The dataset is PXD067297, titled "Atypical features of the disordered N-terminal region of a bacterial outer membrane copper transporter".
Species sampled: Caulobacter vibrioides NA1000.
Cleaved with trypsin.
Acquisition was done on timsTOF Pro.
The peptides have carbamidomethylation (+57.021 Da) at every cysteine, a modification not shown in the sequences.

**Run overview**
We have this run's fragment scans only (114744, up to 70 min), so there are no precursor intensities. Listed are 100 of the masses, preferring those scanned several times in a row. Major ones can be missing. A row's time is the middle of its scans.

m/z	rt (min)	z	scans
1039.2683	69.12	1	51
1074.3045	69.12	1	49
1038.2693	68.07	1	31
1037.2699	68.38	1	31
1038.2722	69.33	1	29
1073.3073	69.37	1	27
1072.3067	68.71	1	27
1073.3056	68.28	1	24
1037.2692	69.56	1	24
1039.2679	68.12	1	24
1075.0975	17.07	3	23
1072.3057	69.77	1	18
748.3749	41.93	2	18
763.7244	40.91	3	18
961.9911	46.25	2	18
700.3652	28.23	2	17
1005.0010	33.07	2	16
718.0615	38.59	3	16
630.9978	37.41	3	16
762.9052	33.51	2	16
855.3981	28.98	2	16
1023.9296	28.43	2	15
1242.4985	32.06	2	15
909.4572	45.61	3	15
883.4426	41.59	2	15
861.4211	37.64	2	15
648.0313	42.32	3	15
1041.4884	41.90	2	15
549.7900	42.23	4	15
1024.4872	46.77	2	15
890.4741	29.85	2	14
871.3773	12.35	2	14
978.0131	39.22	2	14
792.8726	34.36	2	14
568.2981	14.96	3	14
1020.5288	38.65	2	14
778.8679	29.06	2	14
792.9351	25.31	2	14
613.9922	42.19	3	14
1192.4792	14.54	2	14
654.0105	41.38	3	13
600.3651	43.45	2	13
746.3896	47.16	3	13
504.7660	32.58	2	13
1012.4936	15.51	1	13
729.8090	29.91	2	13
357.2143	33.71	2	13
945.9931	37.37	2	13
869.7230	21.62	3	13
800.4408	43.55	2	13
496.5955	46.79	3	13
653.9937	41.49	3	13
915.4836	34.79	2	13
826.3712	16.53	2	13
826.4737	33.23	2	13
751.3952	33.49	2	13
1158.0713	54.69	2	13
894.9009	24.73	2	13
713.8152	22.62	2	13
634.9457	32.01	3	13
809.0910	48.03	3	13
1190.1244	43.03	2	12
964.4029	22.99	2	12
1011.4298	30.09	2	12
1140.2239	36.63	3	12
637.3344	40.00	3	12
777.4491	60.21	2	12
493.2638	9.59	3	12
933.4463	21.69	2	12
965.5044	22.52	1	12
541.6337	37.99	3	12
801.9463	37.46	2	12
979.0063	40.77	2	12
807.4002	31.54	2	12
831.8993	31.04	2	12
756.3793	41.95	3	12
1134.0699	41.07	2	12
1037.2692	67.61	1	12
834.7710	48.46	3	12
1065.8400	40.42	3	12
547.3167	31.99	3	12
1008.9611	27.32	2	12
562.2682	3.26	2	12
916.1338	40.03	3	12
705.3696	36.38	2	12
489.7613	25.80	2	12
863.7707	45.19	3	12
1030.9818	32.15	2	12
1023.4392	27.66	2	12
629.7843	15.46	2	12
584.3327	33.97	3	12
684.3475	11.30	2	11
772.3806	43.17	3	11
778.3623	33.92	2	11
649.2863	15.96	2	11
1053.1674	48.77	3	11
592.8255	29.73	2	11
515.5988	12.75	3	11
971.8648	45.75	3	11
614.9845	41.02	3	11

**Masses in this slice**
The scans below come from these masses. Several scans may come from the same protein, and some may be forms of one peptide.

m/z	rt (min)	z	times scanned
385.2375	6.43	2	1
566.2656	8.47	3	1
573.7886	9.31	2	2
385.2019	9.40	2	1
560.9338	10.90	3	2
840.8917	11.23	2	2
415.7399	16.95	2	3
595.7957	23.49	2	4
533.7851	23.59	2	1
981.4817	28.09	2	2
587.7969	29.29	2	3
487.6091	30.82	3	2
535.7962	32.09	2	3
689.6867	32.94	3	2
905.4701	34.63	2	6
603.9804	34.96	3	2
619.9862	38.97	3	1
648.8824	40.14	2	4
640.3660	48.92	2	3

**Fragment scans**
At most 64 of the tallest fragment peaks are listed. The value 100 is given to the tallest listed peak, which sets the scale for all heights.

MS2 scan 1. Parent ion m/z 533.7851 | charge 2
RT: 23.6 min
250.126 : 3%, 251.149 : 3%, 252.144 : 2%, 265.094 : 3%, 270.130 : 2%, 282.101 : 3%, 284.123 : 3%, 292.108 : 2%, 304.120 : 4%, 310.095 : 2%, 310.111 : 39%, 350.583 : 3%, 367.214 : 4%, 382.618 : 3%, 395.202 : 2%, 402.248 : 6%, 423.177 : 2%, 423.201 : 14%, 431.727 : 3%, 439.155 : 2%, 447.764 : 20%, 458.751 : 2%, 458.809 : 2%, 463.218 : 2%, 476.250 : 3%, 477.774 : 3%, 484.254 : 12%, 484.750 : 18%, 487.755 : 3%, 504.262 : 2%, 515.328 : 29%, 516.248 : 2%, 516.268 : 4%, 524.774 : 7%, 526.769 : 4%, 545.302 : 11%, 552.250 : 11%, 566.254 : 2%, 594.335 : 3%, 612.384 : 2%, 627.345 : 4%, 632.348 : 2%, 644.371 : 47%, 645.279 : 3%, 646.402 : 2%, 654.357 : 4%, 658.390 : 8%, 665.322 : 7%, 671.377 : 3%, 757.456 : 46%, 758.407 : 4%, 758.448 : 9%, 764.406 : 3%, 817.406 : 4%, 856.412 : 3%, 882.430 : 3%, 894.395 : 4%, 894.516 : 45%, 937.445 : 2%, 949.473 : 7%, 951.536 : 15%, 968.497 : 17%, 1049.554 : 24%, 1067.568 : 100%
Peptide: DGHLELQRV [very strong]
From: Lipoprotein-releasing system ATP-binding protein LolD 2 (lolD2, Q9A6Z7)
Fragment matches: {"int. HL": 251.15, "b3-H2O": 292.11, "b3": 310.11, "a4": 395.20, "y3": 402.25, "b4": 423.20, "y7^2": 447.76, "y4": 515.33, "precursor-H2O^2": 524.77, "b5": 552.25, "y5-NH3": 627.35, "y5": 644.37, "b6": 665.32, "y6": 757.46, "y7": 894.52, "b8": 949.47, "y8": 951.54}

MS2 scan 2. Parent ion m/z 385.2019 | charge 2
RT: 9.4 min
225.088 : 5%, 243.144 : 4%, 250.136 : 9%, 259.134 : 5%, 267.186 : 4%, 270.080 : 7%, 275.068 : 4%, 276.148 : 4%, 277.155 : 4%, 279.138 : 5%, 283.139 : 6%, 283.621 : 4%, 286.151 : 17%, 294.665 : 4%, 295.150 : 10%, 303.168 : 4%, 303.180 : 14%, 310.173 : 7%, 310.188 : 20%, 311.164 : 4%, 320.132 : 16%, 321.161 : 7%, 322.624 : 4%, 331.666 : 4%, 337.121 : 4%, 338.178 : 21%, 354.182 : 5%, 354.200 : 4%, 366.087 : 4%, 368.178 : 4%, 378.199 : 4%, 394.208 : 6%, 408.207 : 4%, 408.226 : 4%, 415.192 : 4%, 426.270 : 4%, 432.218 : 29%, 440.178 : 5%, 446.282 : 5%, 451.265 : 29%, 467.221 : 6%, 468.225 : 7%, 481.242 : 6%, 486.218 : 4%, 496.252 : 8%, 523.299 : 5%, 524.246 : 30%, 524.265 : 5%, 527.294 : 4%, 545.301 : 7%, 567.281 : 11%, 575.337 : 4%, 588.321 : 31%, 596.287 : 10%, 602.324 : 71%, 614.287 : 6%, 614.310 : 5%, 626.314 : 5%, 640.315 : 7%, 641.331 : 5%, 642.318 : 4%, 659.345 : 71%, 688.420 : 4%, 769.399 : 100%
Peptide: LHSEAGR [weak]
From: Glutathione-regulated potassium-efflux system protein kefC (CCNA_03611, A0A0H3CDT7), if the peptide is right
Fragment matches: {"y3-NH3": 286.15, "y3": 303.18, "a3": 310.19, "b3": 338.18, "y4-NH3": 415.19, "y4": 432.22, "b4": 467.22, "precursor": 769.40}

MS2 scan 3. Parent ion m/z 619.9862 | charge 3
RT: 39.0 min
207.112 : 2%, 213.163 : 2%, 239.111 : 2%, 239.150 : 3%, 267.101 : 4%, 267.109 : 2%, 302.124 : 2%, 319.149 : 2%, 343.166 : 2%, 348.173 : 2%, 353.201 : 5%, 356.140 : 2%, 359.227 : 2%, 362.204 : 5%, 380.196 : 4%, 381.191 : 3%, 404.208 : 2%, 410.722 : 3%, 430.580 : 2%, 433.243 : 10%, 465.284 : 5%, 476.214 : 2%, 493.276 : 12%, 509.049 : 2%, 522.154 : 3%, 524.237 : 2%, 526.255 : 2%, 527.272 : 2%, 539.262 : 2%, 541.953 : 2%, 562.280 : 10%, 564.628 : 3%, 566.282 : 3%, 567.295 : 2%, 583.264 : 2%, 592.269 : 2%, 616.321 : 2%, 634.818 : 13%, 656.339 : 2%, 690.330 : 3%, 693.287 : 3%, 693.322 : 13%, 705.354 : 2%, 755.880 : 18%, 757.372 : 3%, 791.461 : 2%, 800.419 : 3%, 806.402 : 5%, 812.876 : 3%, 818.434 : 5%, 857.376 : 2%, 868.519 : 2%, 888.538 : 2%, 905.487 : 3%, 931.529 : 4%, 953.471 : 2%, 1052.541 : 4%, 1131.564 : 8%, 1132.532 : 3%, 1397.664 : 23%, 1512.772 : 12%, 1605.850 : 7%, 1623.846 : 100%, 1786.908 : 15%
Peptide: AYLLEHPEVLMEASQK [very strong]
From: Outer membrane protein (CCNA_01956, A0A0H3C8M2)
Fragment matches: {"a2": 207.11, "int. EH-CO": 239.11, "int. EH": 267.11, "y3": 362.20, "y4": 433.24, "int. LLEH": 493.28, "y14^3": 541.95, "y5": 562.28, "y10^2": 566.28, "y11^2": 634.82, "y12-H2O^2": 690.33, "y6": 693.32, "y13^2": 755.88, "y7": 806.40, "y8": 905.49, "b8": 953.47, "b9": 1052.54, "y10": 1131.56, "y12": 1397.66, "y14-H2O": 1605.85, "y14": 1623.85, "y15": 1786.91}

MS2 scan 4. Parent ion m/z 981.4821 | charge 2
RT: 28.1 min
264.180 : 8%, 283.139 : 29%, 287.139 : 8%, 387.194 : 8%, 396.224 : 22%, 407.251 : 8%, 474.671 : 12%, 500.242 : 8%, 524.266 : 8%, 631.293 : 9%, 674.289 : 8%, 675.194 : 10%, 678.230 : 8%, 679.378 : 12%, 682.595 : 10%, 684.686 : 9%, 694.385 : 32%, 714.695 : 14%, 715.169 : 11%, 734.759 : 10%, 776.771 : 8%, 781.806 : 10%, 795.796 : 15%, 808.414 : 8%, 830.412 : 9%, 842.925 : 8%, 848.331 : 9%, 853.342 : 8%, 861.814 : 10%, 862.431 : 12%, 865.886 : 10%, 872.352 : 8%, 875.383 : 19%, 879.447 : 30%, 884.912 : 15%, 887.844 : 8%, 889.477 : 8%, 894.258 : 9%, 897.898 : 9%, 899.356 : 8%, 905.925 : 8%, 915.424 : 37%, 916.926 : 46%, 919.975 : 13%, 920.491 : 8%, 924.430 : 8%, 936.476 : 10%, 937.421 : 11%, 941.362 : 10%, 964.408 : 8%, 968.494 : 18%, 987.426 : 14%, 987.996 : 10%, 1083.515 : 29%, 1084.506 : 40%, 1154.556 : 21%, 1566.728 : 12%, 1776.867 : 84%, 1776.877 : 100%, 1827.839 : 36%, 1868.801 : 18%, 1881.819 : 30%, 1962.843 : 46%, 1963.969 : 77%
Peptide: NAPLPVSEAPPSTANEPDR [strong]
From: Glutathione-regulated potassium-efflux system protein kefC (CCNA_03611, A0A0H3CDT7)
Fragment matches: {"b3": 283.14, "y3": 387.19, "b4": 396.22, "b7": 679.38, "b8": 808.41, "b9-NH3": 862.43, "b9": 879.45, "y10": 1083.52, "y11": 1154.56, "y15": 1566.73, "y17": 1776.88}

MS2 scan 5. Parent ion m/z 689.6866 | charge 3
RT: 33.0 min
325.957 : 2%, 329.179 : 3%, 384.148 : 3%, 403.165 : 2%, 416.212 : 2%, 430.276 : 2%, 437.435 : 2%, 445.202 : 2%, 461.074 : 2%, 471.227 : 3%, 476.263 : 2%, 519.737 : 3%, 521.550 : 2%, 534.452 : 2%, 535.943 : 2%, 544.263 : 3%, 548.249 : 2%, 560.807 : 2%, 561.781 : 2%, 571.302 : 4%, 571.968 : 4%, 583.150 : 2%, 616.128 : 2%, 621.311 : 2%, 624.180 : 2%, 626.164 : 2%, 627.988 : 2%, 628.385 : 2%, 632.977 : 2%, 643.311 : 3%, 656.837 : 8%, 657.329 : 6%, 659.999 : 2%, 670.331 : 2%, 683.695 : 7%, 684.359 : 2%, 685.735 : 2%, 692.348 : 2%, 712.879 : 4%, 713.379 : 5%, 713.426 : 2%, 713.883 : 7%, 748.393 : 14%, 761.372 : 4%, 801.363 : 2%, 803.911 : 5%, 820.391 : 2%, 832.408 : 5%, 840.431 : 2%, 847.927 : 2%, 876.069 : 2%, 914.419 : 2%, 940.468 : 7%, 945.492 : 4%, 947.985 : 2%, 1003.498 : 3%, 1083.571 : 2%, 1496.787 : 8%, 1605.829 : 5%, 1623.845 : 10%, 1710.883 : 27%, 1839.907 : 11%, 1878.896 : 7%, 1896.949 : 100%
Peptide: AVGESQAITQHLADTDALAR [very strong]
From: Outer membrane protein (CCNA_01956, A0A0H3C8M2)
Fragment matches: {"y4": 430.28, "b11^2": 561.78, "b7": 643.31, "precursor-H2O^3": 683.70, "y13^2": 712.88, "y13^2 isotope": 713.38, "y13^2 2nd isotope": 713.88, "y14^2": 748.39, "y7": 761.37, "y15-NH3^2": 803.91, "y8": 832.41, "y18-NH3^2": 940.47, "y9": 945.49, "y15-H2O": 1605.83, "y15": 1623.85, "y16": 1710.88, "y17": 1839.91, "y18-H2O": 1878.90, "y18": 1896.95}

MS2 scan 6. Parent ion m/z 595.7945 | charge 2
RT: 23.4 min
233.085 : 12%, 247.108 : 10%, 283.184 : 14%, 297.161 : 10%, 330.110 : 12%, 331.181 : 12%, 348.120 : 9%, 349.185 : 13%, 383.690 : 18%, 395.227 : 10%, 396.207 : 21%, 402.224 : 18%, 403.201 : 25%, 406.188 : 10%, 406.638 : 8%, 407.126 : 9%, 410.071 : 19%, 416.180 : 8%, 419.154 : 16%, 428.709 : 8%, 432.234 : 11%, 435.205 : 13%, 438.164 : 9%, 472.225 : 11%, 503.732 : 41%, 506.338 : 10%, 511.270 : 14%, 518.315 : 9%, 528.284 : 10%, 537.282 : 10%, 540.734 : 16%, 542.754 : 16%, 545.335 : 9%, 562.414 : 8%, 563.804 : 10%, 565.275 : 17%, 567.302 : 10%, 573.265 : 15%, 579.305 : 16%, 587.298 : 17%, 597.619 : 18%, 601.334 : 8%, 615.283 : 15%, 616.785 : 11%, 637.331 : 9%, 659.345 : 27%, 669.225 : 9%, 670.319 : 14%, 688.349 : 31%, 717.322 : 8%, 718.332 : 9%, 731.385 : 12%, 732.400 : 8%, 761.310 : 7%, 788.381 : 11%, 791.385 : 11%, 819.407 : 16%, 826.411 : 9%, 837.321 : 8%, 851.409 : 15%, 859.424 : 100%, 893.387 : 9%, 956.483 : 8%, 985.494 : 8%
Peptide: ALM[Oxidation]AENALDAR [very strong]
From: Outer membrane protein (CCNA_01956, A0A0H3C8M2)
Fragment matches: {"int. M[Oxidation]AE-H2O": 330.11, "int. M[Oxidation]AE": 348.12, "b4": 403.20, "y9^2": 503.73, "y6": 659.35, "b7": 717.32, "y7": 788.38, "y8": 859.42}

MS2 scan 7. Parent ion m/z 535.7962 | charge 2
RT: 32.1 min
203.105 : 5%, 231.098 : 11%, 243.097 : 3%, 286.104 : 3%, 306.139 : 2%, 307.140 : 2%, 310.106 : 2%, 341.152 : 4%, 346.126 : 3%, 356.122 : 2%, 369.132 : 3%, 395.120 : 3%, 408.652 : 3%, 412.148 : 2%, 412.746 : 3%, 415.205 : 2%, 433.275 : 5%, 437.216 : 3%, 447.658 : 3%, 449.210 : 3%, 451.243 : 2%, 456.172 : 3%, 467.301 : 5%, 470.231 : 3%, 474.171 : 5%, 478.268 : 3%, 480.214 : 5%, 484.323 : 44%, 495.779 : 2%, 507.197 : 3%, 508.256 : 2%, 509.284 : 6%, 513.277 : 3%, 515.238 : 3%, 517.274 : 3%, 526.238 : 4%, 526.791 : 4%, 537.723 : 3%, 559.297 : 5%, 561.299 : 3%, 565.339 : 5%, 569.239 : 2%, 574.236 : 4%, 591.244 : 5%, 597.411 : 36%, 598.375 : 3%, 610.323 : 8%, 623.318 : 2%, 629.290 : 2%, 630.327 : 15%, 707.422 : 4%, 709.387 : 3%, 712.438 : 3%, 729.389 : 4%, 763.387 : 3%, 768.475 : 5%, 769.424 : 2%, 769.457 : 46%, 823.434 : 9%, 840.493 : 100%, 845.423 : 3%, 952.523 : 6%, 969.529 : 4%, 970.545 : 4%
Peptide: TEAGDLPVLR [very strong]
From: Lipoprotein-releasing system ATP-binding protein LolD 2 (lolD2, Q9A6Z7)
Fragment matches: {"a2": 203.11, "b2": 231.10, "b4-H2O": 341.15, "b5-H2O": 456.17, "y4-NH3": 467.30, "y4": 484.32, "precursor-H2O^2": 526.79, "y5": 597.41, "y6": 712.44, "y7": 769.46, "y8": 840.49, "y9-NH3": 952.52, "y9": 969.53}

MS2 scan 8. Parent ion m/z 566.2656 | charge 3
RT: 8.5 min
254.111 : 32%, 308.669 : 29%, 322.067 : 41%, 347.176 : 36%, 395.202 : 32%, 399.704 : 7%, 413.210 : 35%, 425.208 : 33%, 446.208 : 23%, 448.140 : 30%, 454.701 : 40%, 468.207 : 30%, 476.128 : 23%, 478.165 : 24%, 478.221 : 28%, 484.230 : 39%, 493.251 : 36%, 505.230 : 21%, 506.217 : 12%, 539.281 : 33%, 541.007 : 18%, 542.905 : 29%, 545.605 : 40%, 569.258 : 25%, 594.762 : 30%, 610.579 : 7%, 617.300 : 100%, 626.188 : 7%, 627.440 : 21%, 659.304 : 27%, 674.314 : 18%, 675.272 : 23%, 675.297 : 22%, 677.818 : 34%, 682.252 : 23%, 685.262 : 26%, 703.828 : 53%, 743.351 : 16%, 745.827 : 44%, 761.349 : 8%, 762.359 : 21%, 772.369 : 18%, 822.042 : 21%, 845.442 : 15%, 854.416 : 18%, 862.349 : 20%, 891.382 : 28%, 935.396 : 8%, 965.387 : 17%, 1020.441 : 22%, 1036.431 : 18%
Peptide: LNHQPAQM[Oxidation]SGGEQQR [very strong]
From: Lipoprotein-releasing system ATP-binding protein LolD 2 (lolD2, Q9A6Z7)
Fragment matches: {"b7^2": 395.20, "y8^2": 454.70, "b4": 493.25, "b11^2": 569.26, "y5": 617.30, "y6": 674.31, "y7-H2O": 743.35, "y7": 761.35, "b7-NH3": 772.37, "y9": 1036.43}

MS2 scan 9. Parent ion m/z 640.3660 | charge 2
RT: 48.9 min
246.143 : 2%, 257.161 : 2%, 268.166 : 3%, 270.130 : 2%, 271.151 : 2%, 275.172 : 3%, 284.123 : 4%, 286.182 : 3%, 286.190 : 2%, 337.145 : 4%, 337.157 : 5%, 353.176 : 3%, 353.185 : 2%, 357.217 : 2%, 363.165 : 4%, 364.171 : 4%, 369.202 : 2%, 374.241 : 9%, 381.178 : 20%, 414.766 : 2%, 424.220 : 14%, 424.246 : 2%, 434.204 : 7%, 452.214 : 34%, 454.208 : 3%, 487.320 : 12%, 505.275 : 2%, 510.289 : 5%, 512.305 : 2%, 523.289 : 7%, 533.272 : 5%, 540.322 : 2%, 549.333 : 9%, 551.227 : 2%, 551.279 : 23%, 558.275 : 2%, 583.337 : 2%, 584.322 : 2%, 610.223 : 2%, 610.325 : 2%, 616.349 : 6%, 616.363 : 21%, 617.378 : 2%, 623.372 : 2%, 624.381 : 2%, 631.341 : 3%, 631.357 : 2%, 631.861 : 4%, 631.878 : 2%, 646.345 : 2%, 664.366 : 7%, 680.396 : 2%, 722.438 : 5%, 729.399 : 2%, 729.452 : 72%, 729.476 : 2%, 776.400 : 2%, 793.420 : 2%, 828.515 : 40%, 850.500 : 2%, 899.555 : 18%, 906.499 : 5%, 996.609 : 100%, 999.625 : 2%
Peptide: [Gln->pyro-Glu]-QATPAVLELVQK [very strong]
From: Outer membrane protein (CCNA_01956, A0A0H3C8M2)
Fragment matches: {"y2-H2O": 257.16, "int. PAV": 268.17, "y2": 275.17, "b3": 284.12, "a4": 353.19, "y3-NH3": 357.22, "b4-H2O": 363.17, "y3": 374.24, "b4": 381.18, "y7^2": 414.77, "a5": 424.22, "b5-H2O": 434.20, "b5": 452.21, "y4": 487.32, "int. PAVLE": 510.29, "a6": 523.29, "b6-H2O": 533.27, "y10-H2O^2": 540.32, "y10^2": 549.33, "b6": 551.28, "y5": 616.36, "int. PAVLEL": 623.37, "precursor-H2O^2": 631.36, "precursor-NH3^2": 631.86, "b7": 664.37, "y6": 729.45, "b8": 793.42, "y7": 828.52, "y8": 899.56, "b9": 906.50, "y9": 996.61}

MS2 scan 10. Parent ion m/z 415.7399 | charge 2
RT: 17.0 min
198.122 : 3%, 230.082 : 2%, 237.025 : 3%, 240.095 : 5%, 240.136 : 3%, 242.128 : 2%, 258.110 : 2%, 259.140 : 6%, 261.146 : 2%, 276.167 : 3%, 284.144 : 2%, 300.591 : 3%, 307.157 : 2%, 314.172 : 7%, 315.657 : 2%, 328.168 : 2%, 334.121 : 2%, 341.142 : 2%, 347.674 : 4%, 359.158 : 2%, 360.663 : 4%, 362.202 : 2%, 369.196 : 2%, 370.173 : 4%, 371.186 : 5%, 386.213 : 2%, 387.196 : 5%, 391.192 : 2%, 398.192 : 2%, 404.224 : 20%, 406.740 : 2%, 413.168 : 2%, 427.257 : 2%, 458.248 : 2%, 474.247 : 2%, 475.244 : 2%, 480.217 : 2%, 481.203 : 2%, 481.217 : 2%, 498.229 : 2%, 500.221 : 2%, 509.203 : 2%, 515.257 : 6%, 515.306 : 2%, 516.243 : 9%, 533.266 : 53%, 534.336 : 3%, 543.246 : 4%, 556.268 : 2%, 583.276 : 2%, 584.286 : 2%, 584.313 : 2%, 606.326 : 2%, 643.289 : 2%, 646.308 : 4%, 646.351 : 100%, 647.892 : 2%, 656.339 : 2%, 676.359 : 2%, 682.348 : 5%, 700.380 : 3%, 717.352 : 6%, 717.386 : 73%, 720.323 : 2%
Peptide: LAIEQTR [very strong]
From: Outer membrane protein (CCNA_01956, A0A0H3C8M2)
Fragment matches: {"int. EQ": 258.11, "y2-NH3": 259.14, "y2": 276.17, "int. AIE": 314.17, "int. EQT": 359.16, "y3-H2O": 386.21, "y3-NH3": 387.20, "y3": 404.22, "b4": 427.26, "y4-H2O": 515.26, "y4-NH3": 516.24, "y4": 533.27, "y5": 646.35, "y6": 717.39}

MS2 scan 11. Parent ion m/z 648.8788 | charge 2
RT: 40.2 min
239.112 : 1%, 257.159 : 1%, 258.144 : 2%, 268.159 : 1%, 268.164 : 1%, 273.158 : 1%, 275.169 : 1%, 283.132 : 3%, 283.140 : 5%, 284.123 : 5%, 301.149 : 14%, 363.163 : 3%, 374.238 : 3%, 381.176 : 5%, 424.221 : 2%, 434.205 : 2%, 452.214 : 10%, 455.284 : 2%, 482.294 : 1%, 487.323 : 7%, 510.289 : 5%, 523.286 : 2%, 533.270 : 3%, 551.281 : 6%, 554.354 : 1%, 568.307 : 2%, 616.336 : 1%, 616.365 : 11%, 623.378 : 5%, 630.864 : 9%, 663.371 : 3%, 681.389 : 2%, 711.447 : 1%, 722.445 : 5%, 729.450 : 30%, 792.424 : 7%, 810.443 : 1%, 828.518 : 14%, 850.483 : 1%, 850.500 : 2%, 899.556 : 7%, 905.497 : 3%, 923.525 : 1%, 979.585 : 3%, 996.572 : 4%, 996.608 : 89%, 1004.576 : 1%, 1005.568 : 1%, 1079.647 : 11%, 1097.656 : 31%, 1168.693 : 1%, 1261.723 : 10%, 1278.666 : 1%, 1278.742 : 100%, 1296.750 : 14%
Compared with scan 9, this peptide measures about 17.03 Da heavier. Shared peaks include scan 9's y2, y3, y4, y5, y6, y7, y8 and y9. Moved by the same mass: scan 9's b3 to 301.15, b6 to 568.31, b7 to 681.39, b8 to 810.44, b9 to 923.53.
Peptide: QATPAVLELVQK [very strong]
From: Outer membrane protein (CCNA_01956, A0A0H3C8M2)
Fragment matches: {"y2-H2O": 257.16, "y2-NH3": 258.14, "int. PAV": 268.16, "a3": 273.16, "y2": 275.17, "b3-H2O": 283.14, "b3-NH3": 284.12, "b3": 301.15, "y3": 374.24, "b4-NH3": 381.18, "b5-NH3": 452.21, "int. VLEL": 455.28, "y4": 487.32, "int. PAVLE": 510.29, "b6-NH3": 551.28, "b6": 568.31, "y5": 616.37, "int. PAVLEL": 623.38, "b7": 681.39, "y6-H2O": 711.45, "y6": 729.45, "b8-H2O": 792.42, "b8": 810.44, "y7": 828.52, "y8": 899.56, "b9": 923.53, "y9-NH3": 979.59, "y9": 996.61, "b10-H2O": 1004.58, "b10-NH3": 1005.57, "y10-H2O": 1079.65, "y10": 1097.66, "y11": 1168.69, "precursor": 1296.75}

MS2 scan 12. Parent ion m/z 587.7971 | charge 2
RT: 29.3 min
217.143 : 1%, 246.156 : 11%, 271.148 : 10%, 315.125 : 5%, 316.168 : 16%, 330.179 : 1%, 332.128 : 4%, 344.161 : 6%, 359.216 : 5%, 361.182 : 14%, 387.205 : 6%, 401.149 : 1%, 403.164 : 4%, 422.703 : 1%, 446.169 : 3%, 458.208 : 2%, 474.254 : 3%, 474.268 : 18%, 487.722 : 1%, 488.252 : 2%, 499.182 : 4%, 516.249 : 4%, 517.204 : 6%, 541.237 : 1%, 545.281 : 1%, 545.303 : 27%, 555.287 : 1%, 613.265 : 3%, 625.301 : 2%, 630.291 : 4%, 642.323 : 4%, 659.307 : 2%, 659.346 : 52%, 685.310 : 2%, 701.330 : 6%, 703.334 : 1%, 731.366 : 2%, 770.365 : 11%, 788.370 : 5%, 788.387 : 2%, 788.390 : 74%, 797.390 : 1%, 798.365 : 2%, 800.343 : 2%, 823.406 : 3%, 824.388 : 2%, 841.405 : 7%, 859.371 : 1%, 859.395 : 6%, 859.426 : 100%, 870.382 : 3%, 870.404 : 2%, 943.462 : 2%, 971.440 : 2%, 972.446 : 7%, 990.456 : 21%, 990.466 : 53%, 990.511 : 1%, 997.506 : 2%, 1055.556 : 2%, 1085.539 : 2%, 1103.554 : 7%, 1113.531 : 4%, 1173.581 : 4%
Relative to scan 6, the neutral mass is about 15.99 Da lighter. Recurring here: that scan's y6, y7 and y8. Moved by the same mass: scan 6's b4 to 387.21, b7 to 701.33.
Peptide: ALMAENALDAR [very strong]
From: Outer membrane protein (CCNA_01956, A0A0H3C8M2)
Fragment matches: {"y2": 246.16, "b3": 316.17, "y6^2": 330.18, "int. MAE": 332.13, "y3": 361.18, "b4": 387.21, "int. MAEN": 446.17, "y4": 474.27, "a5": 488.25, "b5": 516.25, "y5": 545.30, "b6-NH3": 613.27, "b6": 630.29, "y6-NH3": 642.32, "y6": 659.35, "b7": 701.33, "y7": 788.39, "b8-NH3": 797.39, "y8": 859.43, "y9": 990.47, "y10-H2O": 1085.54, "y10": 1103.55}

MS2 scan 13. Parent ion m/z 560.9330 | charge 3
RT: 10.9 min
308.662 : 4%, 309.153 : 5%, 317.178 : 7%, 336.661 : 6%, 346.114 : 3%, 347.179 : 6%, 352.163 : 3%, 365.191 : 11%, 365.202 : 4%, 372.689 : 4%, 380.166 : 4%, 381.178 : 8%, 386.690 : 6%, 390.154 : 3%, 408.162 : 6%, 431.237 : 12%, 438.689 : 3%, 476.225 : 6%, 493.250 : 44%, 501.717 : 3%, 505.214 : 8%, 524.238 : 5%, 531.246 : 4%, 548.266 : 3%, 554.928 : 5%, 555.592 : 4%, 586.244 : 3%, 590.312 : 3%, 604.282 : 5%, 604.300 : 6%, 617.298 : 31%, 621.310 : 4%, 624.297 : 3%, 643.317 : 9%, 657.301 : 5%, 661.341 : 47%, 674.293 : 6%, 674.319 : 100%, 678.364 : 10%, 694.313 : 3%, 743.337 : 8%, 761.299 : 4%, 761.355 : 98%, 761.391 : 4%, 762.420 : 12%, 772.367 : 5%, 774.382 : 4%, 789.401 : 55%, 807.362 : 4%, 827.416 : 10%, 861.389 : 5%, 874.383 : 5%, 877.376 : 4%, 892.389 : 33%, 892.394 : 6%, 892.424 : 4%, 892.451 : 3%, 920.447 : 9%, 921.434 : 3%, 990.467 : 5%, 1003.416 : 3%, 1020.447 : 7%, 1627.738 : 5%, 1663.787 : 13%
Compared with scan 8, the neutral mass is about 16.00 Da lighter. Recurring here: that scan's b4, y5, y6 and y7. Shifted by that mass: scan 8's y9 to 1020.45.
Peptide: LNHQPAQMSGGEQQR [very strong]
From: Lipoprotein-releasing system ATP-binding protein LolD 2 (lolD2, Q9A6Z7)
Fragment matches: {"y5^2": 309.15, "b3-H2O": 347.18, "b3": 365.19, "int. NHQ": 380.17, "y7^2": 381.18, "b7-NH3^2": 386.69, "y3": 431.24, "b4-NH3": 476.23, "b4": 493.25, "y9-H2O^2": 501.72, "b10-NH3^2": 524.24, "precursor-H2O^3": 554.93, "b5": 590.31, "y5": 617.30, "y6-NH3": 657.30, "b6": 661.34, "y6": 674.32, "y7-H2O": 743.34, "y7": 761.36, "b7-NH3": 772.37, "b7": 789.40, "y8-H2O": 874.38, "y8": 892.39, "b8": 920.45, "y9-NH3": 1003.42, "y9": 1020.45}

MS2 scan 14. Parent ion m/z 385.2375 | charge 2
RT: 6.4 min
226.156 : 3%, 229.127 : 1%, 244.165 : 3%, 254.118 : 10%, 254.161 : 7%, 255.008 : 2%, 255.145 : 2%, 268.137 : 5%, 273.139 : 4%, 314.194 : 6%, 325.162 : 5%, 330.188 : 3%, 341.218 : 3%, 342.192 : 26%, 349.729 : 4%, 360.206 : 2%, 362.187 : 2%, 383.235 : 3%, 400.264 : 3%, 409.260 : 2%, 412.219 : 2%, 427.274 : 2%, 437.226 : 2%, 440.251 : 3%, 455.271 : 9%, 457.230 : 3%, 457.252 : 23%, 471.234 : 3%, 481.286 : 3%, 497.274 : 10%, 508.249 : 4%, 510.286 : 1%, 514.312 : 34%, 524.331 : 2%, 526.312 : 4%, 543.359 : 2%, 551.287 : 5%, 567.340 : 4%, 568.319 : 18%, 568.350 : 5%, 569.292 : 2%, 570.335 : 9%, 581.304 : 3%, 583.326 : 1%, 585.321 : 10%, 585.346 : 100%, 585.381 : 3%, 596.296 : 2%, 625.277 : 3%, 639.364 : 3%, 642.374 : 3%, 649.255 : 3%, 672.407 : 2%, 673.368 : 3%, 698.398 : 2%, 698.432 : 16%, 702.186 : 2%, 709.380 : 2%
Peptide: ALANRPK [very strong]
From: Lipoprotein-releasing system ATP-binding protein LolD 2 (lolD2, Q9A6Z7)
Fragment matches: {"y2-H2O": 226.16, "y2": 244.17, "int. RP": 254.16, "b5-NH3^2": 255.15, "y3-NH3": 383.24, "y3": 400.26, "int. LANR": 455.27, "y4-NH3": 497.27, "y4": 514.31, "b5": 526.31, "y5-NH3": 568.32, "y5": 585.35, "y6": 698.43}

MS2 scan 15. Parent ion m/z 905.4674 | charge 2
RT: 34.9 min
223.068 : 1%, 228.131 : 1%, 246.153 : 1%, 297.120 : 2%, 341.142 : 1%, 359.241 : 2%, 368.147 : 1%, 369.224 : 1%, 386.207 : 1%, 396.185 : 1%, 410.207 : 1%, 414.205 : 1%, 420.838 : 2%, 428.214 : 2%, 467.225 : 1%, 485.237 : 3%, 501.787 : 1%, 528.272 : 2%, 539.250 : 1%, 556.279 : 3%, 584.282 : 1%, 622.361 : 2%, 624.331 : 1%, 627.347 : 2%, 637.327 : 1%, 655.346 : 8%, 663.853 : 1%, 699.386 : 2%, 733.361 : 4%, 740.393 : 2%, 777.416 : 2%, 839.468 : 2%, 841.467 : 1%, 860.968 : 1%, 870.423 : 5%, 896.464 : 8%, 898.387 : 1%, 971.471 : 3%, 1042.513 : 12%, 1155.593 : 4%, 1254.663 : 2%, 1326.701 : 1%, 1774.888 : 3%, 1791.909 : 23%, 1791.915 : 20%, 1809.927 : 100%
Peptide: EQGVAAVIATHNMELAR [very strong]
From: Lipoprotein-releasing system ATP-binding protein LolD 2 (lolD2, Q9A6Z7)
Fragment matches: {"y2": 246.15, "b3-H2O": 297.12, "y3": 359.24, "a4": 386.21, "b4-H2O": 396.19, "b4": 414.21, "b5-H2O": 467.23, "b5": 485.24, "b6-NH3": 539.25, "b6": 556.28, "a7": 627.35, "b7-H2O": 637.33, "b7": 655.35, "y6": 733.36, "b9": 839.47, "y7": 870.42, "precursor-H2O^2": 896.46, "y8": 971.47, "y9": 1042.51, "y10": 1155.59, "y11": 1254.66, "precursor": 1809.93}

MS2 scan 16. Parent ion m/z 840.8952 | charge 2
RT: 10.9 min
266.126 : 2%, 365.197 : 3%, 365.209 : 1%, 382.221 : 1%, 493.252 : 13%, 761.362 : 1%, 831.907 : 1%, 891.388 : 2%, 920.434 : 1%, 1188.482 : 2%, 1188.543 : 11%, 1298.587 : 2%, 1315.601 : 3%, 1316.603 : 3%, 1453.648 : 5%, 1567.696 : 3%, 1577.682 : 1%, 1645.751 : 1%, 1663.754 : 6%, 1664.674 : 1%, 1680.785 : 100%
The same neutral mass as scan 13, at another charge and at about the same time. The peaks in common include that scan's b3, b4, b8 and y7.
Peptide: LNHQPAQMSGGEQQR [strong]
From: Lipoprotein-releasing system ATP-binding protein LolD 2 (lolD2, Q9A6Z7)
Fragment matches: {"b3": 365.20, "b4": 493.25, "y7": 761.36, "precursor-H2O^2": 831.91, "b8": 920.43, "y11": 1188.54, "y12-H2O": 1298.59, "y12": 1316.60, "y13": 1453.65, "y14": 1567.70, "precursor": 1680.79}

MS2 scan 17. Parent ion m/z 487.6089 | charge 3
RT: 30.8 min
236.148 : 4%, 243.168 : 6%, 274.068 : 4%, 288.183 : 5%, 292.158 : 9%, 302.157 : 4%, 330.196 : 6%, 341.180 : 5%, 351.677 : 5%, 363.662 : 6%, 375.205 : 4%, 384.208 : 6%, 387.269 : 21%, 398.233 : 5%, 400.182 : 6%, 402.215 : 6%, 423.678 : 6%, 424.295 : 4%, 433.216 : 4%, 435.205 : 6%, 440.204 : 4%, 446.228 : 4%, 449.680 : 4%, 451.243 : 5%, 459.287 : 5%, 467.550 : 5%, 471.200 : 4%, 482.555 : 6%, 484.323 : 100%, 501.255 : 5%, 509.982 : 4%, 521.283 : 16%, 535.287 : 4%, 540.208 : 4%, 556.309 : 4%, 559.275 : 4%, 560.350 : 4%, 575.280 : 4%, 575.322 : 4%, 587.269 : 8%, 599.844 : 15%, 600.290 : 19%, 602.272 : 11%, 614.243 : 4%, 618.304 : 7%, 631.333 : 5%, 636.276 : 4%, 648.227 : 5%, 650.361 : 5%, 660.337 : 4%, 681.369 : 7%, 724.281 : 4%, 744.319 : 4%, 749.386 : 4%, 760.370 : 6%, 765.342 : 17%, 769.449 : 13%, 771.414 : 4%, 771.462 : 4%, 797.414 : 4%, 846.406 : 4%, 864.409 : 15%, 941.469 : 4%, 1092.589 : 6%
Peptide: VYKTEAGDLPVLR [very strong]
From: Lipoprotein-releasing system ATP-binding protein LolD 2 (lolD2, Q9A6Z7)
Fragment matches: {"b5-H2O^2": 302.16, "y3": 387.27, "y4": 484.32, "y11^2": 599.84, "y12^2": 681.37, "b7": 749.39, "y7": 769.45, "b8-H2O": 846.41, "b8": 864.41}

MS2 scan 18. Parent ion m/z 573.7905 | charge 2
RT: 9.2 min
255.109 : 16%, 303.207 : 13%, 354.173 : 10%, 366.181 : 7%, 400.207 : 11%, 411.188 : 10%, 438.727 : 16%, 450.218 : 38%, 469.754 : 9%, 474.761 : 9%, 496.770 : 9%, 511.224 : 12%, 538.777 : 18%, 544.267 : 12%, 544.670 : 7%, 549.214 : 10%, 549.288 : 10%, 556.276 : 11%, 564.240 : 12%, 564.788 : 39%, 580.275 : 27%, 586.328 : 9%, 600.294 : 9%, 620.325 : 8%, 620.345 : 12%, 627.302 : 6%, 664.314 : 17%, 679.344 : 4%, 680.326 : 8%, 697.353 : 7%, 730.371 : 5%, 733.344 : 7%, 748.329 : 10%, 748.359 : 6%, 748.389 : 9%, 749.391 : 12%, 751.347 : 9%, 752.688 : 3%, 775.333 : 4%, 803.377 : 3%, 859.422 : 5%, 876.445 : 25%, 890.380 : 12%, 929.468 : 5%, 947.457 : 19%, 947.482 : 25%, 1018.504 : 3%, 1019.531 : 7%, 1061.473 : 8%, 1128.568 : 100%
Peptide: QAAQQAVSSQ[Deamidated]K [strong]
From: Outer membrane protein (CCNA_01956, A0A0H3C8M2)
Fragment matches: {"y7-NH3^2": 366.18, "y8^2": 438.73, "y4": 450.22, "y5": 549.29, "precursor-H2O^2": 564.79, "b6-H2O": 580.28, "y6": 620.33, "b7-H2O": 679.34, "b7-NH3": 680.33, "b7": 697.35, "y7-H2O": 730.37, "y7": 748.39, "y8-NH3": 859.42, "y8": 876.45, "y9-H2O": 929.47, "y9": 947.48, "y10": 1018.50}

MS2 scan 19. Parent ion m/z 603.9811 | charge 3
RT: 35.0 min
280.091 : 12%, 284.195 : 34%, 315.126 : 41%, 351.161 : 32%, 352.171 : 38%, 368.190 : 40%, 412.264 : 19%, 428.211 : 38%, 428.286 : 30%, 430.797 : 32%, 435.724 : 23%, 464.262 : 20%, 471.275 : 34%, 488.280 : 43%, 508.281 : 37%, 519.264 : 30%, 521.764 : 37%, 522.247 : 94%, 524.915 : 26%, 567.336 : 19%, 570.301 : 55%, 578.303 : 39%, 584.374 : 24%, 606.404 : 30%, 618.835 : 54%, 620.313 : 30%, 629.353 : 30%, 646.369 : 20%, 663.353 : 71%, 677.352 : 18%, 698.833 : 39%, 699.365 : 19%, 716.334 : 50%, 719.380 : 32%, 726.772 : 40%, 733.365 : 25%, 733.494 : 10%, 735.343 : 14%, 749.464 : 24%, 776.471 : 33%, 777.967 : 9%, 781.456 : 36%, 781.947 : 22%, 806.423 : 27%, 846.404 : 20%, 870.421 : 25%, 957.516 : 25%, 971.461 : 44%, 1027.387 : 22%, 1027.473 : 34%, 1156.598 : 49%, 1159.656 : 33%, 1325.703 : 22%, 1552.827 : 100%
The same neutral mass as scan 15, in a different charge state and at about the same time. Shared peaks include scan 15's y6, y7 and y8.
Peptide: EQGVAAVIATHNMELAR [very strong]
From: Lipoprotein-releasing system ATP-binding protein LolD 2 (lolD2, Q9A6Z7)
Fragment matches: {"int. AVI": 284.20, "b3": 315.13, "y7^2": 435.72, "y4": 488.28, "y9^2": 521.76, "y10^2": 578.30, "y11-H2O^2": 618.84, "y12^2": 663.35, "y6-NH3": 716.33, "y6": 733.37, "y7": 870.42, "y8": 971.46, "y12": 1325.70, "y15": 1552.83}

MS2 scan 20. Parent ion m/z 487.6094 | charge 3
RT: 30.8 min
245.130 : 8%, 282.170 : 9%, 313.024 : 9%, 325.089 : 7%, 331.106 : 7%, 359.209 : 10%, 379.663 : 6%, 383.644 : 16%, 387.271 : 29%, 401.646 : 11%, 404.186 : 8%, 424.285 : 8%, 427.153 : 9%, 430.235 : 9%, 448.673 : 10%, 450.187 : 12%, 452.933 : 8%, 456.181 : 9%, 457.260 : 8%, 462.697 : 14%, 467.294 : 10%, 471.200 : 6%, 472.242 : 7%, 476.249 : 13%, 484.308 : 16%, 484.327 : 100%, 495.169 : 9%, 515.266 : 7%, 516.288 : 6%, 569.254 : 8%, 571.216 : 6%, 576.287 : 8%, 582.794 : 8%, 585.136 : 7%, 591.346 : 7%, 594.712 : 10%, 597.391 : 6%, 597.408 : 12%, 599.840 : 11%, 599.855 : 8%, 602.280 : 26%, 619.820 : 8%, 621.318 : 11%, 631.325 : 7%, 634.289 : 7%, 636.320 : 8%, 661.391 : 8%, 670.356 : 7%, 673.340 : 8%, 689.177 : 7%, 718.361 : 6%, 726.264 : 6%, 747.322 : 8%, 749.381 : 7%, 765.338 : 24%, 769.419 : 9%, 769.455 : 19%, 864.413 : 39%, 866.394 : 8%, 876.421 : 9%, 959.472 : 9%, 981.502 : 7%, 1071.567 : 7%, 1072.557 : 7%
Same precursor as scan 17 and at about the same time. The peaks in common include that scan's b7, b8, y3, y4, y7 and y11^2.
Peptide: VYKTEAGDLPVLR [very strong]
From: Lipoprotein-releasing system ATP-binding protein LolD 2 (lolD2, Q9A6Z7)
Fragment matches: {"b2-H2O": 245.13, "y3": 387.27, "y4-NH3": 467.29, "y4": 484.33, "y5": 597.41, "y11^2": 599.84, "b5": 621.32, "b7": 749.38, "y7": 769.46, "b8": 864.41, "b9-H2O": 959.47}

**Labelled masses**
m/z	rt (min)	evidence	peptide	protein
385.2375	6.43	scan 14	ALANRPK	lolD2
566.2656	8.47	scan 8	LNHQPAQM[Oxidation]SGGEQQR	lolD2
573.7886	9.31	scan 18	QAAQQAVSSQ[Deamidated]K	Outer membrane protein (A0A0H3C8M2)
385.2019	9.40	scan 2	LHSEAGR (uncertain)	Glutathione-regulated potassium-efflux system protein kefC (A0A0H3CDT7), if the peptide is right
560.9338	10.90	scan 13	LNHQPAQMSGGEQQR	lolD2
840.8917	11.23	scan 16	LNHQPAQMSGGEQQR	lolD2
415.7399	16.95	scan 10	LAIEQTR	Outer membrane protein (A0A0H3C8M2)
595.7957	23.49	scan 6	ALM[Oxidation]AENALDAR	Outer membrane protein (A0A0H3C8M2)
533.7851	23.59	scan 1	DGHLELQRV	lolD2
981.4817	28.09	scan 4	NAPLPVSEAPPSTANEPDR	Glutathione-regulated potassium-efflux system protein kefC (A0A0H3CDT7)
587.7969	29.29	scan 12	ALMAENALDAR	Outer membrane protein (A0A0H3C8M2)
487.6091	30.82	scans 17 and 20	VYKTEAGDLPVLR	lolD2
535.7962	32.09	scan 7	TEAGDLPVLR	lolD2
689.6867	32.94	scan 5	AVGESQAITQHLADTDALAR	Outer membrane protein (A0A0H3C8M2)
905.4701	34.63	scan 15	EQGVAAVIATHNMELAR	lolD2
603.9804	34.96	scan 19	EQGVAAVIATHNMELAR	lolD2
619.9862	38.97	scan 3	AYLLEHPEVLMEASQK	Outer membrane protein (A0A0H3C8M2)
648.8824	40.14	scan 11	QATPAVLELVQK	Outer membrane protein (A0A0H3C8M2)
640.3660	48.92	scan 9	[Gln->pyro-Glu]-QATPAVLELVQK	Outer membrane protein (A0A0H3C8M2)

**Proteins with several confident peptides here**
- Scans 1, 7, 8, 13, 14, 15, 16, 17, 19 and 20: 6 peptides of Lipoprotein-releasing system ATP-binding protein LolD 2 (lolD2, Q9A6Z7). These scans cover residues 14-26, 139-153, 159-165, 194-210 and 220-228 of its 228 residues.
- Scans 3, 5, 6, 9, 10, 11, 12 and 18: 6 peptides of Outer membrane protein (CCNA_01956, A0A0H3C8M2). These scans cover residues 39-54, 59-69, 108-119, 159-169, 187-206 and 233-239 of its 246 residues.